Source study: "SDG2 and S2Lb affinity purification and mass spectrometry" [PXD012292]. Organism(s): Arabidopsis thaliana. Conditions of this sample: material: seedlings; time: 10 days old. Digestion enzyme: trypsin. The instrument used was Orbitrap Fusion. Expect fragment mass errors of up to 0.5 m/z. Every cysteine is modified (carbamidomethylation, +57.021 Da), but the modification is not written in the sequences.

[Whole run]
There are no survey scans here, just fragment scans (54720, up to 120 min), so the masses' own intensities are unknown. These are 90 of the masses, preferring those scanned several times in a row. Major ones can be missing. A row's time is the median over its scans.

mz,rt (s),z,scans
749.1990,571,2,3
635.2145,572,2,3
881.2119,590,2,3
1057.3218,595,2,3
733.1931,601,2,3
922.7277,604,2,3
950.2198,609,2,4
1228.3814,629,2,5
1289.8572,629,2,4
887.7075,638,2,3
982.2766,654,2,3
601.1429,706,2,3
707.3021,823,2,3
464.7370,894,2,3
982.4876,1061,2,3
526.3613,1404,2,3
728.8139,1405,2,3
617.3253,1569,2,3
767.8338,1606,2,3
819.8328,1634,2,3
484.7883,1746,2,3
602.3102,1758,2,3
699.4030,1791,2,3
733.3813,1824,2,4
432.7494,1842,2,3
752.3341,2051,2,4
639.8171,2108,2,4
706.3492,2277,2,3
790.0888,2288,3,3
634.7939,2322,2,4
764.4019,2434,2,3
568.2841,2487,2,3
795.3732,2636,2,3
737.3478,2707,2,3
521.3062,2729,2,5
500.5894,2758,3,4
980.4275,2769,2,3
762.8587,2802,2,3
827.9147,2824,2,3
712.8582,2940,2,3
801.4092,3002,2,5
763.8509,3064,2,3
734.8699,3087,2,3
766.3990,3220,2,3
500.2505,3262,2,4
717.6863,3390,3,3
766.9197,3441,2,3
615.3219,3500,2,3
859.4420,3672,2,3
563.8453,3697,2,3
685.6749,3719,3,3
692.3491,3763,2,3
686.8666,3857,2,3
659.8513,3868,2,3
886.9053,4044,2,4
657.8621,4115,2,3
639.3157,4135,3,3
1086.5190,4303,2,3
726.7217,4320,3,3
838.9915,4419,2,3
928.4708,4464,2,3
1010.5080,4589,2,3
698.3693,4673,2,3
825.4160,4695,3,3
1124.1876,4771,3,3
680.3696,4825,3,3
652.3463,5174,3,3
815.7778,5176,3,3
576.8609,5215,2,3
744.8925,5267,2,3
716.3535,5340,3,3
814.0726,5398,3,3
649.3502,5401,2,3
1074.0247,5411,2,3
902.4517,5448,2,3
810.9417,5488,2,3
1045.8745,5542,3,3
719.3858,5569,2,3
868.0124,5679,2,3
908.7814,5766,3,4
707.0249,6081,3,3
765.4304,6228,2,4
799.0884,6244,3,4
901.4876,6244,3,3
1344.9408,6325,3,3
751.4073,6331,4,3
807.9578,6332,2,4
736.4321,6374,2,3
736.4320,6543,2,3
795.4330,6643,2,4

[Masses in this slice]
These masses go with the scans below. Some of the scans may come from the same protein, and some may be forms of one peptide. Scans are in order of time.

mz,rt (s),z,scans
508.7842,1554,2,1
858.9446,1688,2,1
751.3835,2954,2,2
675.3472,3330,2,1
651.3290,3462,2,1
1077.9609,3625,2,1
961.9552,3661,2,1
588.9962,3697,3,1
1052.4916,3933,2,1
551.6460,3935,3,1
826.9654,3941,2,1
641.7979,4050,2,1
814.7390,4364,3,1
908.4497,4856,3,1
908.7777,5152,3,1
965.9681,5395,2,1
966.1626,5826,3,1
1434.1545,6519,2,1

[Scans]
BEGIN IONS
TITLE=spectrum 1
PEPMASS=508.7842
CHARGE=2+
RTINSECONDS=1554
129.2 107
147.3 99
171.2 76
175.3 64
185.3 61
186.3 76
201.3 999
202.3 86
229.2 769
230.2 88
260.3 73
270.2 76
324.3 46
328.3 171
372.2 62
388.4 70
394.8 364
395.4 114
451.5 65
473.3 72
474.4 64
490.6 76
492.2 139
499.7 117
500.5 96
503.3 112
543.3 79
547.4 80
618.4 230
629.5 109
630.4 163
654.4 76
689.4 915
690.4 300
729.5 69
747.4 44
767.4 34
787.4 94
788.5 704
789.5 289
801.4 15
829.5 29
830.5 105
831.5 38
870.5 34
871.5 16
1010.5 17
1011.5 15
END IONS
Marked peaks: 147.3 y1, 260.3 y2, 388.4 y3, 503.3 y4, 618.4 y5, 689.4 y6, 788.5 y7, 394.8 y7^2+, 451.5 y8^2+, 229.2 b2, 328.3 b3, 629.5 b6, 870.5 b8, 129.2 y1-H2O, 201.3 a2, 729.5 a7, 499.7 precursor-H2O^2+, 690.4 y6 isotope, 789.5 y7 isotope, 871.5 b8 isotope
Plausible peptides:
* DLVADDKLK 0.99
From: At1g49750 (At1g49750, Q9FXA1)

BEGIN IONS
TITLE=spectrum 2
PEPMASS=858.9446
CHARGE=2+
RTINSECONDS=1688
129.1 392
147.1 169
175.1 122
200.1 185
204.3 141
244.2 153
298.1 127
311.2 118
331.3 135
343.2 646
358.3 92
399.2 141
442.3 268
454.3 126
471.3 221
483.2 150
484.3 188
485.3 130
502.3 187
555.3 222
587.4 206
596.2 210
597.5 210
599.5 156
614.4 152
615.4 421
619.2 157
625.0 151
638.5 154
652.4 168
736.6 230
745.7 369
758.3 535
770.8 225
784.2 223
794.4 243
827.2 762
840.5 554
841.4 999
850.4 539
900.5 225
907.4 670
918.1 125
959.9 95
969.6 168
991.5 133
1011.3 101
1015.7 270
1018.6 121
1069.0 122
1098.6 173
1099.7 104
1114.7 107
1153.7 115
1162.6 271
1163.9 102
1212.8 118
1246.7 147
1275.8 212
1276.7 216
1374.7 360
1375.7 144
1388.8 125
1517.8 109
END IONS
Marked peaks: 147.1 y1, 343.2 y3, 471.3 y4, 900.5 y8, 1162.6 y10, 1275.8 y11, 638.5 y11^2+, 1388.8 y12, 1517.8 y13, 200.1 b2, 442.3 b4, 555.3 b5, 1246.7 b11, 1374.7 b12, 736.6 b13^2+, 129.1 y1-H2O, 454.3 y4-NH3, 311.2 b3-H2O, 1015.7 y9 or b9-H2O, 850.4 precursor-H2O^2+, 1375.7 b12 isotope
Plausible peptides:
* AKEILM[Oxidation]DESNVQPVK 0.99
From: Serine/threonine-protein phosphatase PP2A-3 catalytic subunit (PP2A3, Q07100) (or a close relative)

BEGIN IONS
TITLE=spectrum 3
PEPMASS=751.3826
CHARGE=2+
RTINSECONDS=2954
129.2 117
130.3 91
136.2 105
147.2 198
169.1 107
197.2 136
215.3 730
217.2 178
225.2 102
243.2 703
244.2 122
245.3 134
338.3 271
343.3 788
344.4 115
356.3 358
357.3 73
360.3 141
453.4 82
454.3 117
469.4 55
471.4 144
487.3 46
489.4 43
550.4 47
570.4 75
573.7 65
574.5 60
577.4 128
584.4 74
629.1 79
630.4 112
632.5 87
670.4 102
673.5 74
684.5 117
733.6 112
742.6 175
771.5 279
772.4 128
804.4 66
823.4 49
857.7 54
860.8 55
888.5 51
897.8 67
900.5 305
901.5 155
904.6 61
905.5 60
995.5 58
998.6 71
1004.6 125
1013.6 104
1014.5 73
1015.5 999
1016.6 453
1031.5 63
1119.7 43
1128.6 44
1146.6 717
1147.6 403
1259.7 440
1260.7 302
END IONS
Against scan 2, the neutral mass is about 215.12 Da lighter. Shared peaks include scan 2's y1, y3, y4 and y8. Shifted by that mass: that scan's b11 to 1031.5 (b9 here).
Marked peaks: 147.2 y1, 343.3 y3, 471.4 y4, 570.4 y5, 684.5 y6, 771.5 y7, 900.5 y8, 1015.5 y9, 1146.6 y10, 573.7 y10^2+, 1259.7 y11, 630.4 y11^2+, 243.2 b2, 356.3 b3, 487.3 b4, 1031.5 b9, 129.2 y1-H2O, 453.4 y4-H2O, 454.3 y4-NH3, 998.6 y9-NH3, 1128.6 y10-H2O, 225.2 b2-H2O, 338.3 b3-H2O, 469.4 b4-H2O, 584.4 b5-H2O, 215.3 a2, 742.6 precursor-H2O^2+, 357.3 b3 isotope, 772.4 y7 isotope, 901.5 y8 isotope, 1016.6 y9 isotope, 1147.6 y10 isotope, 1260.7 y11 isotope
Plausible peptides:
* EILMDESNVQPVK 0.99
From: Serine/threonine-protein phosphatase PP2A-3 catalytic subunit (PP2A3, Q07100) (or a close relative)

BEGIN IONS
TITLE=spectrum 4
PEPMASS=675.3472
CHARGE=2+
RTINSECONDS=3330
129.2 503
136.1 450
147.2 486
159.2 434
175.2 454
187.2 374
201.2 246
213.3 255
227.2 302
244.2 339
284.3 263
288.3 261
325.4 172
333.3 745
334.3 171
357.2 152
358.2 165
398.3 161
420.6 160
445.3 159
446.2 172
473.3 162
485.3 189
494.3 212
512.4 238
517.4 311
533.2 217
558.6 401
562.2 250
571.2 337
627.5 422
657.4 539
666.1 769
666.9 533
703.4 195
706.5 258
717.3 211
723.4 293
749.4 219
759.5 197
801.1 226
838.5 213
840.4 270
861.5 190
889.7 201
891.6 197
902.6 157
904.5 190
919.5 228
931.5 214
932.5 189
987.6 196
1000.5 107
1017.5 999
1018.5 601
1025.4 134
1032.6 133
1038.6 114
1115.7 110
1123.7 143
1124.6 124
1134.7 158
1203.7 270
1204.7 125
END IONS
Marked peaks: 147.2 y1, 333.3 y2, 723.4 y6, 838.5 y7, 512.4 b4, 627.5 b5, 902.6 b8, 1017.5 b9, 1203.7 b10, 129.2 y1-H2O, 494.3 b4-H2O, 1000.5 b9-NH3, 666.1 precursor-H2O^2+, 159.2 immonium W, 1018.5 b9 isotope, 1204.7 b10 isotope
Plausible peptides:
* IRLEDAGFDWK 0.95
From: Delta-1-pyrroline-5-carboxylate dehydrogenase 12A1, mitochondrial (ALDH12A1, Q8VZC3)

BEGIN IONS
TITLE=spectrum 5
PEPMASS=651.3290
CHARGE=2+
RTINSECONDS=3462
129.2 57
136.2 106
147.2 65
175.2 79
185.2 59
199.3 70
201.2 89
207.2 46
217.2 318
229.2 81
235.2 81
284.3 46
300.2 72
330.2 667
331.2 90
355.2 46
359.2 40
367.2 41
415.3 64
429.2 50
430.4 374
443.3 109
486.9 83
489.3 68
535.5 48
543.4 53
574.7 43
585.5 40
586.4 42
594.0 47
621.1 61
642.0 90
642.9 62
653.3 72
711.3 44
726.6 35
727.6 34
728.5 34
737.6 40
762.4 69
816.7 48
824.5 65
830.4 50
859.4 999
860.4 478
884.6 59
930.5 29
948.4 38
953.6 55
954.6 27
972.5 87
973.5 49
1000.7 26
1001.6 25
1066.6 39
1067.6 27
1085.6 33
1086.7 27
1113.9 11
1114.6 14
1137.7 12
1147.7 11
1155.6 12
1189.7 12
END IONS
Marked peaks: 175.2 y1, 489.3 y5, 762.4 y7, 859.4 y8, 430.4 y8^2+, 972.5 y9, 486.9 y9^2+, 1085.6 y10, 543.4 y10^2+, 217.2 b2, 330.2 b3, 443.3 b4, 199.3 b2-H2O, 642.0 precursor-H2O^2+, 860.4 y8 isotope, 973.5 y9 isotope, 1086.7 y10 isotope
Plausible peptides:
* SELLPCLGAADR 0.85
From: Transportin-1 (TRN1, Q8H0U4)

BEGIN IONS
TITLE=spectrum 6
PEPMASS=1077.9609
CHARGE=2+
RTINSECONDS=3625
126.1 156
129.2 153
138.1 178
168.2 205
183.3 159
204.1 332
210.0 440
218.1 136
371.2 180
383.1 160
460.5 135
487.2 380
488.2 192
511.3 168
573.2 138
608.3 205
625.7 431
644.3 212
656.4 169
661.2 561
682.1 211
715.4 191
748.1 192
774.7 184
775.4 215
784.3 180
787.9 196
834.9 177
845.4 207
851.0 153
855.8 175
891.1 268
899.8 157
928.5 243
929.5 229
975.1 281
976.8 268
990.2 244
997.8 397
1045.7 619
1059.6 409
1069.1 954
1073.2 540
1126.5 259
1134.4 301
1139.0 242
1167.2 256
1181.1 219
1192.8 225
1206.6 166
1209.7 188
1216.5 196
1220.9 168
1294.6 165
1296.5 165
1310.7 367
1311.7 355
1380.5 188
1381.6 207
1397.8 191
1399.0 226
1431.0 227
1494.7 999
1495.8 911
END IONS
Marked peaks: 218.1 y2, 928.5 y8, 1126.5 y10, 1310.7 y12, 1397.8 y13, 1494.7 y14, 748.1 y14^2+, 661.2 b7, 845.4 b9, 573.2 b6-NH3, 644.3 b7-NH3, 204.1 a3, 1069.1 precursor-H2O^2+, 1311.7 y12 isotope, 1495.8 y14 isotope
Plausible peptides:
* SSGDENAPSPSVVMDSDFDAK 0.90
From: 4-hydroxy-3-methylbut-2-enyl diphosphate reductase, chloroplastic (ISPH, Q94B35)

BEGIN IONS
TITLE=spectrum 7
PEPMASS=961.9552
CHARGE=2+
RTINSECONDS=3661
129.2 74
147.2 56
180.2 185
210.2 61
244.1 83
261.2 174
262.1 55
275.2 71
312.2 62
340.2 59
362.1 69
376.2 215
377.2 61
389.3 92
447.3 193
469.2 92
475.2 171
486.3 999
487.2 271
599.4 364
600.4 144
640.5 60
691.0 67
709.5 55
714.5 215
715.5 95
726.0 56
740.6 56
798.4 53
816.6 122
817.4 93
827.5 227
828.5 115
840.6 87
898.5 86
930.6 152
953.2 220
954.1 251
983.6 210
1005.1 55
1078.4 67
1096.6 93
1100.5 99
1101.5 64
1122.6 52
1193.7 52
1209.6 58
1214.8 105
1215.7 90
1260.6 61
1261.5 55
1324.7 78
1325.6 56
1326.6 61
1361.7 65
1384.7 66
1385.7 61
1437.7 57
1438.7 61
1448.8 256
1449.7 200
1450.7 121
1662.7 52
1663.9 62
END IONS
Marked peaks: 147.2 y1, 275.2 y2, 389.3 y3, 486.3 y4, 599.4 y5, 714.5 y6, 827.5 y7, 1100.5 y9, 1214.8 y10, 1361.7 y11, 1448.8 y12, 1662.7 y14, 261.2 b2, 376.2 b3, 475.2 b4, 709.5 b6, 983.6 b8, 1096.6 b9, 1209.6 b10, 1324.7 b11, 1437.7 b12, 129.2 y1-H2O, 469.2 y4-NH3, 244.1 b2-NH3, 1078.4 b9-H2O, 447.3 a4, 953.2 precursor-H2O^2+, 377.2 b3 isotope, 487.2 y4 isotope, 600.4 y5 isotope, 715.5 y6 isotope, 828.5 y7 isotope, 1101.5 y9 isotope, 1215.7 y10 isotope, 1325.6 b11 isotope, 1438.7 b12 isotope, 1449.7 y12 isotope, 1663.9 y14 isotope
Plausible peptides:
* IM[Oxidation]DVSM[Oxidation]NCILDLPNQK 0.99
From: At1g49750 (At1g49750, Q9FXA1)

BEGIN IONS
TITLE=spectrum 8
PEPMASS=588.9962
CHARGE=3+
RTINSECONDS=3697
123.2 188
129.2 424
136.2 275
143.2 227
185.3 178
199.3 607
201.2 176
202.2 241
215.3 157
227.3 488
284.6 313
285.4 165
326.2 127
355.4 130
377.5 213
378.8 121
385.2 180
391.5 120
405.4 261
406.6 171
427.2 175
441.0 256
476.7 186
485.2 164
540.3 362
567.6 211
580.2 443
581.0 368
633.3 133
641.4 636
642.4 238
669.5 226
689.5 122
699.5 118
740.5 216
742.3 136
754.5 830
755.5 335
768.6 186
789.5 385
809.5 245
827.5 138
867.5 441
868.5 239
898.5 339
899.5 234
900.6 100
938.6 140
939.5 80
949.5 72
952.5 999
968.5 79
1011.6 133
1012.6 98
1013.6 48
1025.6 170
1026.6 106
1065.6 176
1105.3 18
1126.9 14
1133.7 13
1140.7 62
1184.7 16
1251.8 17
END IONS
Marked peaks: 540.3 y4, 641.4 y5, 754.5 y6, 867.5 y7, 938.6 y8, 1025.6 y9, 143.2 b3^2+, 669.5 b7, 740.5 b8, 827.5 b9, 898.5 b10, 1011.6 b11, 809.5 b9-H2O, 405.4 b9-H2O^2+, 441.0 b10-H2O^2+, 129.2 a2 or y1-H2O, 136.2 immonium Y, 642.4 y5 isotope, 755.5 y6 isotope, 868.5 y7 isotope, 899.5 b10 isotope, 939.5 y8 isotope, 1012.6 b11 isotope, 1026.6 y9 isotope
Plausible peptides:
* GVKPSSLASAIITYTEK 0.99
From: Root phototropism protein 2 (RPT2, Q682S0)

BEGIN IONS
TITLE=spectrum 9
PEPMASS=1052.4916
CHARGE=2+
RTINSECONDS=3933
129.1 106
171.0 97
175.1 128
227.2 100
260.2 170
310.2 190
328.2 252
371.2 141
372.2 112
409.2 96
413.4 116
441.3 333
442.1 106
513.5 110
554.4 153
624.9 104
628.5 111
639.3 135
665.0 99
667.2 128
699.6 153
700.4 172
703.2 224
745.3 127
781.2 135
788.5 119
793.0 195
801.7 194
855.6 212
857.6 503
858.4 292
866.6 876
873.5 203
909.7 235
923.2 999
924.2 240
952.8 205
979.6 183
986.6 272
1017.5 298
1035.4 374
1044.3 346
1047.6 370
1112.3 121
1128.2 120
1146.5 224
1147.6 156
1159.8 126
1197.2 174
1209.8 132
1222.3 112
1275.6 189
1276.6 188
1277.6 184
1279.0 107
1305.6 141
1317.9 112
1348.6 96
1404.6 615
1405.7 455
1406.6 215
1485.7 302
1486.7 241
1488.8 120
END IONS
Marked peaks: 260.2 y3, 700.4 y7, 1305.6 y12, 371.2 b3, 1047.6 b9, 1146.5 b10, 1275.6 b11, 1404.6 b12, 866.6 b15^2+, 923.2 b16^2+, 979.6 b17^2+, 129.1 y2-H2O, 781.2 b7-H2O, 1147.6 b10 isotope, 1276.6 b11 isotope, 1405.7 b12 isotope
Plausible peptides:
* VDRP[Oxidation]ADETM[Oxidation]VEEPTEIIGA 0.70
From: Small ribosomal subunit protein eS1y (RPS3AB, Q42262), if the peptide is right

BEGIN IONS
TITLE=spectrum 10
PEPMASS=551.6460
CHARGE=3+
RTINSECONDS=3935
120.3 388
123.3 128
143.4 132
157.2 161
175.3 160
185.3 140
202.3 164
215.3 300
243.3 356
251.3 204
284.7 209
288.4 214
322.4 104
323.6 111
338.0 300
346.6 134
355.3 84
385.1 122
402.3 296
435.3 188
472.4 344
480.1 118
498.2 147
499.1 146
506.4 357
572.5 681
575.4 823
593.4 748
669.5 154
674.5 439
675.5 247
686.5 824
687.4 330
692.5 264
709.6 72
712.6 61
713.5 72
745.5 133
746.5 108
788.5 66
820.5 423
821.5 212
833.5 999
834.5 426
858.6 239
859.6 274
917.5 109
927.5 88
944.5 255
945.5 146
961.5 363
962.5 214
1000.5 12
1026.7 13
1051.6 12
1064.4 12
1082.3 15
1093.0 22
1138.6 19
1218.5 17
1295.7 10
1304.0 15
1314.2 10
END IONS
Marked peaks: 175.3 y1, 402.3 y3, 572.5 y5, 686.5 y6, 833.5 y7, 961.5 y8, 251.3 b2, 322.4 b3, 435.3 b4, 506.4 b5, 593.4 b6, 692.5 b7, 346.6 b7^2+, 820.5 b8, 1138.6 b11, 157.2 y1-H2O, 669.5 y6-NH3, 944.5 y8-NH3, 575.4 b6-H2O, 338.0 b7-H2O^2+, 288.4 y2 or b6-H2O^2+, 674.5 b13-H2O^2+ or b7-H2O, 120.3 immonium F, 687.4 y6 isotope, 821.5 b8 isotope, 834.5 y7 isotope, 945.5 y8-NH3 isotope, 962.5 y8 isotope
Plausible peptides:
* HLALASVQFNGLNLR 0.99
From: At1g49750 (At1g49750, Q9FXA1)

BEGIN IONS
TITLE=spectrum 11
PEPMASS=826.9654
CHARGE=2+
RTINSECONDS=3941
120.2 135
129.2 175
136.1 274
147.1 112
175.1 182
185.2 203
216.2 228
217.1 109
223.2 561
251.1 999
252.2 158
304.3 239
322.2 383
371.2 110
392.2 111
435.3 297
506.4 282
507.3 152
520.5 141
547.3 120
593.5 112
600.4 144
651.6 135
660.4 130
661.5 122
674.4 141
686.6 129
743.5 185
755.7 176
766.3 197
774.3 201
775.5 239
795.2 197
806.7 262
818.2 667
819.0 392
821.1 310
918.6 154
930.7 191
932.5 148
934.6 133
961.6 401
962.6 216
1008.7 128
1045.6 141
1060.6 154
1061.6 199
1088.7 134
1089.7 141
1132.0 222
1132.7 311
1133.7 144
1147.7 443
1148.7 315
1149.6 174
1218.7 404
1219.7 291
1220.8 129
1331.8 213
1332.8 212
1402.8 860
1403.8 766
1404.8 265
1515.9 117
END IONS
The same neutral mass as scan 10, in a different charge state and at about the same time. The peaks in common include scan 10's b2, b3, b4, b5, b6, y1, y6 and y8.
Marked peaks: 175.1 y1, 686.6 y6, 961.6 y8, 1060.6 y9, 1147.7 y10, 1218.7 y11, 1331.8 y12, 1402.8 y13, 1515.9 y14, 251.1 b2, 322.2 b3, 435.3 b4, 506.4 b5, 593.5 b6, 304.3 b3-H2O, 674.4 b7-H2O, 223.2 a2, 818.2 precursor-H2O^2+, 120.2 immonium F, 962.6 y8 isotope, 1148.7 y10 isotope, 1219.7 y11 isotope, 1332.8 y12 isotope, 1403.8 y13 isotope
Plausible peptides:
* HLALASVQFNGLNLR 0.99
From: At1g49750 (At1g49750, Q9FXA1)

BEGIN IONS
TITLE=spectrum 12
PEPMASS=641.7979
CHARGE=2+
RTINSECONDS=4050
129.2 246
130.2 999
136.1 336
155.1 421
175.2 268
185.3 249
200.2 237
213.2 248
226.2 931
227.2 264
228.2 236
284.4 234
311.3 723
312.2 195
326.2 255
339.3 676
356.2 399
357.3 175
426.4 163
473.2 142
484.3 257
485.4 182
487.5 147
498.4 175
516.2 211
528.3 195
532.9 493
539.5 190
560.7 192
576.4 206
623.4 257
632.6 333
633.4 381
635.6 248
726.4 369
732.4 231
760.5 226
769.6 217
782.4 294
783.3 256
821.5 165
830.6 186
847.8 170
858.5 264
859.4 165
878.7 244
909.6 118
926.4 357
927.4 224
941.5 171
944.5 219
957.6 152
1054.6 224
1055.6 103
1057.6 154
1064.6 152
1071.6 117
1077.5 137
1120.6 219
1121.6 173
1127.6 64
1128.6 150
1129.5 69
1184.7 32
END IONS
Marked peaks: none
Plausible peptides: no reliable match

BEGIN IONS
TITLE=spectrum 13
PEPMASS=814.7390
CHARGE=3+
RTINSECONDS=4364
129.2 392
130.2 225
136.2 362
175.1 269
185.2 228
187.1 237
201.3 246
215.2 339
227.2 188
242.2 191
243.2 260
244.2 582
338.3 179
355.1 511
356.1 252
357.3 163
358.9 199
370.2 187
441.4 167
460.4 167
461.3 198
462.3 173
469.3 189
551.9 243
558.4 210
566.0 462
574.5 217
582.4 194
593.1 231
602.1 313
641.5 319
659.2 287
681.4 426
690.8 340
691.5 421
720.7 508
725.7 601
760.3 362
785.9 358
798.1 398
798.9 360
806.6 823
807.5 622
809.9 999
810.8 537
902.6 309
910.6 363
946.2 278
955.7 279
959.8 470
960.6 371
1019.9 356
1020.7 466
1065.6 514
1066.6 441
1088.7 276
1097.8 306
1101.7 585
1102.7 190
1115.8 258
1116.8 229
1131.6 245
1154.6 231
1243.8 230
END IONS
Marked peaks: none
Plausible peptides: no confident match

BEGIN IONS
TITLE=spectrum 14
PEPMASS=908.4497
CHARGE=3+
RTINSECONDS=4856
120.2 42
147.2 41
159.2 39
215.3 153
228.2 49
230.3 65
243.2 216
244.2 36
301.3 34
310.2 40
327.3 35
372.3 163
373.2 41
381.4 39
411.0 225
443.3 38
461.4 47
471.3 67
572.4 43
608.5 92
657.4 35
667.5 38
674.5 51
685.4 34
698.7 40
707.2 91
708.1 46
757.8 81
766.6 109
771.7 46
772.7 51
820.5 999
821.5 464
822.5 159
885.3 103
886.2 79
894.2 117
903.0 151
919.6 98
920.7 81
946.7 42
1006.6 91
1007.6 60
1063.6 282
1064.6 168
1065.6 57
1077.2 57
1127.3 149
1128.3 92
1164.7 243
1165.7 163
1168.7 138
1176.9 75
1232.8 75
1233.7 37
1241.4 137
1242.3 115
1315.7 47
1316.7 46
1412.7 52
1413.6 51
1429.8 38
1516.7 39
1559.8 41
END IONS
Marked peaks: 147.2 y1, 461.4 y4, 608.5 y5, 820.5 y7, 411.0 y7^2+, 919.6 y8, 1006.6 y9, 1063.6 y10, 1164.7 y11, 946.7 y18^2+, 1127.3 y21^2+, 1176.9 y22^2+, 1241.4 y23^2+, 243.2 b2, 372.3 b3, 471.3 b4, 572.4 b5, 685.4 b6, 1412.7 b13, 707.2 b13^2+, 1559.8 b14, 903.0 b17^2+, 667.5 b6-H2O, 894.2 b17-H2O^2+, 215.3 a2, 120.2 immonium F, 373.2 b3 isotope, 821.5 y7 isotope, 1007.6 y9 isotope, 1064.6 y10 isotope, 1165.7 y11 isotope, 1413.6 b13 isotope
Plausible peptides:
* LEEVTIFHANSNGFTGSVPDFSNLK 0.99
From: At1g49750 (At1g49750, Q9FXA1)

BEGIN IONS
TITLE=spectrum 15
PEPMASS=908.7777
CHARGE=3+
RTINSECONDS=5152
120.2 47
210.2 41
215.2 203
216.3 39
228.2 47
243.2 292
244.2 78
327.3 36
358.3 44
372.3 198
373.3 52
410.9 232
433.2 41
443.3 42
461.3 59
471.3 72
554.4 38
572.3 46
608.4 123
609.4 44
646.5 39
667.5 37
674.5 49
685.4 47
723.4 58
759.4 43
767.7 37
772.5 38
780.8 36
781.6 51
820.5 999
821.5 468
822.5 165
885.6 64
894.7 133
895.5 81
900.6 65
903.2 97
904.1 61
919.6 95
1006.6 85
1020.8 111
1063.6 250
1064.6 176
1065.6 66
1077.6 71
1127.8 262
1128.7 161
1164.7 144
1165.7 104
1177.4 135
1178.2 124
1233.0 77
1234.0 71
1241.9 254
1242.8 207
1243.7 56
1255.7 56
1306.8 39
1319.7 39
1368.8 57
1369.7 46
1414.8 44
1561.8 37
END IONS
Against scan 14, this peptide measures about 0.98 Da heavier. Shared peaks include scan 14's y5, y7, y7^2+, y8, y9, y10, y11 and y22^2+.
Marked peaks: 461.3 y4, 608.4 y5, 723.4 y6, 820.5 y7, 410.9 y7^2+, 919.6 y8, 1006.6 y9, 1063.6 y10, 1164.7 y11, 1368.8 y13, 1020.8 y19^2+, 1127.8 y21^2+, 1177.4 y22^2+, 1241.9 y23^2+, 243.2 b2, 372.3 b3, 471.3 b4, 572.3 b5, 554.4 b5-H2O, 667.5 b6-H2O, 894.7 b17-H2O^2+, 215.2 a2, 903.2 precursor-H2O^3+, 120.2 immonium F, 373.3 b3 isotope, 609.4 y5 isotope, 821.5 y7 isotope, 1064.6 y10 isotope, 1165.7 y11 isotope, 1369.7 y13 isotope
Plausible peptides:
* LEEVTIFHANSN[Deamidated]GFTGSVPDFSNLK 0.70
* LEEVTIFHAN[Deamidated]SNGFTGSVPDFSNLK 0.20
Localization is not certain.
From: At1g49750 (At1g49750, Q9FXA1)

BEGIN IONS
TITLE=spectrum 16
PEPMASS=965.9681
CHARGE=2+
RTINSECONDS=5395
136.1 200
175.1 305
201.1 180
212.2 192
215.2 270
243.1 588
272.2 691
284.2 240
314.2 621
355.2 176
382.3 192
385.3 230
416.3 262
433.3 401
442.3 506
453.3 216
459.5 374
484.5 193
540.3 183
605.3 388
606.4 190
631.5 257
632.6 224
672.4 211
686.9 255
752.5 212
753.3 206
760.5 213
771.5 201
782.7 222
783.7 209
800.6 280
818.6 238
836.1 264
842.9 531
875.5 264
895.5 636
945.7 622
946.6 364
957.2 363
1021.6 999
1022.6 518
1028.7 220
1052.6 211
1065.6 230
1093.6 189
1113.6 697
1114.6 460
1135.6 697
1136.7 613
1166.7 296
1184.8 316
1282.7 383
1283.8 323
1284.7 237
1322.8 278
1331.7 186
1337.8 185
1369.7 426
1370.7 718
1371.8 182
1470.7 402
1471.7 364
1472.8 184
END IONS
Marked peaks: 175.1 y1, 272.2 y2, 385.3 y3, 442.3 y4, 605.3 y5, 752.5 y6, 1021.6 y9, 1135.6 y10, 1282.7 y11, 1369.7 y12, 1470.7 y13, 243.1 b2, 314.2 b3, 800.6 y14-H2O^2+, 836.1 y15-H2O^2+, 631.5 b6-H2O, 215.2 a2, 433.3 a4, 957.2 precursor-H2O^2+, 136.1 immonium Y, 606.4 y5 isotope, 1022.6 y9 isotope, 1136.7 y10 isotope, 1283.8 y11 isotope, 1471.7 y13 isotope
Plausible peptides:
* LEAFTSFNGPDFYGLPR 0.99
From: Dihydroorotase, mitochondrial (PYR4, O04904)

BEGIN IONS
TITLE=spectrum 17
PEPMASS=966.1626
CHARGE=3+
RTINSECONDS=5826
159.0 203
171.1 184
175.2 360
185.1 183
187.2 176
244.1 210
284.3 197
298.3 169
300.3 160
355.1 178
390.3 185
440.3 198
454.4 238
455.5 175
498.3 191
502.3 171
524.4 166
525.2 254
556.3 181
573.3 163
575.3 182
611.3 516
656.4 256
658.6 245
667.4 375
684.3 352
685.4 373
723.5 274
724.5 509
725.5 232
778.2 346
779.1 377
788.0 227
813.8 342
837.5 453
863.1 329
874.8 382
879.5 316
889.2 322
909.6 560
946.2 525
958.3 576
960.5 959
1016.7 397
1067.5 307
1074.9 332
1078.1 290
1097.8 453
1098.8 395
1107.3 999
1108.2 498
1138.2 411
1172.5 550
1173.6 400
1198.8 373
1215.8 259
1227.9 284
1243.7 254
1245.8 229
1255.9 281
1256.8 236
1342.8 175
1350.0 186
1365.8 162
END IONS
Marked peaks: 175.2 y1, 524.4 y4, 611.3 y5, 724.5 y6, 837.5 y7, 1172.5 y10, 1342.8 y12, 958.3 y18^2+, 1107.3 y21^2+, 244.1 b2, 556.3 b5, 684.3 b6, 778.2 b15^2+, 813.8 b16^2+, 863.1 b17^2+, 440.3 b4-NH3, 1078.1 b21-H2O^2+, 656.4 a6, 960.5 precursor-H2O^3+, 725.5 y6 isotope, 1173.6 y10 isotope
Plausible peptides:
* WGVNVQPLSGSPANFAVYTAILSPHDR 0.90
From: Serine hydroxymethyltransferase 3, chloroplastic (SHM3, Q94JQ3)

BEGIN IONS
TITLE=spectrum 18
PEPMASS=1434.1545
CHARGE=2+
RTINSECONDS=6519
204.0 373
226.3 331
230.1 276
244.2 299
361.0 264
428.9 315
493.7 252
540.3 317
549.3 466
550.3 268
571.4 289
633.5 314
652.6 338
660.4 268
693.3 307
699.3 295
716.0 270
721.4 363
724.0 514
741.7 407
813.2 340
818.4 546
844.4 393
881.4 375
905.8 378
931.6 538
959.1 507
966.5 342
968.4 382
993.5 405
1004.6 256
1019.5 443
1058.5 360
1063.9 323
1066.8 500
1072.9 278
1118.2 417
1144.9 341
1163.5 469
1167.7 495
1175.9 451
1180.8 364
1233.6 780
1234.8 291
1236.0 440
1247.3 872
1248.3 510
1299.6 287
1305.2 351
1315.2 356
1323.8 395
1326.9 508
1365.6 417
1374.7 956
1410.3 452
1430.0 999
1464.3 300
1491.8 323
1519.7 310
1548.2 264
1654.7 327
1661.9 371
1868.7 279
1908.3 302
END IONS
Marked peaks: 549.3 y5, 1004.6 y8, 1491.8 y13, 968.4 y17^2+, 361.0 b3, 818.4 b8, 931.6 b9, 660.4 y6-H2O, 230.1 b2-H2O
Plausible peptides:
* SCISEGAIIEDSLLMGADYYETATEK isolated at M+1 0.70
From: Glucose-1-phosphate adenylyltransferase small subunit, chloroplastic (APS1, P55228), if the peptide is right

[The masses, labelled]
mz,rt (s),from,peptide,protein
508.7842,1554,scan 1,DLVADDKLK,At1g49750 (Q9FXA1)
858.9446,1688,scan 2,AKEILM[Oxidation]DESNVQPVK,PP2A3 (or a close relative)
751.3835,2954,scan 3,EILMDESNVQPVK,PP2A3 (or a close relative)
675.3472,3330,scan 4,IRLEDAGFDWK,ALDH12A1
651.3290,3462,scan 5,SELLPCLGAADR,TRN1
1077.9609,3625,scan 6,SSGDENAPSPSVVMDSDFDAK,ISPH
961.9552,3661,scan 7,IM[Oxidation]DVSM[Oxidation]NCILDLPNQK,At1g49750 (Q9FXA1)
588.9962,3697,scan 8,GVKPSSLASAIITYTEK,RPT2
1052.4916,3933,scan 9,VDRP[Oxidation]ADETM[Oxidation]VEEPTEIIGA (uncertain),"RPS3AB, if the peptide is right"
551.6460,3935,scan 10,HLALASVQFNGLNLR,At1g49750 (Q9FXA1)
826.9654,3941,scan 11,HLALASVQFNGLNLR,At1g49750 (Q9FXA1)
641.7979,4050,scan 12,no label,-
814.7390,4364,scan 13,no label,-
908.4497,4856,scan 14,LEEVTIFHANSNGFTGSVPDFSNLK,At1g49750 (Q9FXA1)
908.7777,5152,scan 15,LEEVTIFHANSN[Deamidated]GFTGSVPDFSNLK (site uncertain),At1g49750 (Q9FXA1)
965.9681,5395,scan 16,LEAFTSFNGPDFYGLPR,PYR4
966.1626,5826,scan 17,WGVNVQPLSGSPANFAVYTAILSPHDR,SHM3
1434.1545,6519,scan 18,SCISEGAIIEDSLLMGADYYETATEK isolated at M+1 (uncertain),"APS1, if the peptide is right"

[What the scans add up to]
- Scans 1, 7, 10, 11, 14 and 15: 4 peptides of At1g49750 (At1g49750, Q9FXA1). These scans cover residues 136-144, 168-182, 198-222 and 415-430 of its 494 residues.
- Scans 2 and 3: 2 peptides of Serine/threonine-protein phosphatase PP2A-3 catalytic subunit (PP2A3, Q07100). These scans cover residues 39-53 of its 313 residues. Each could also come from a close relative.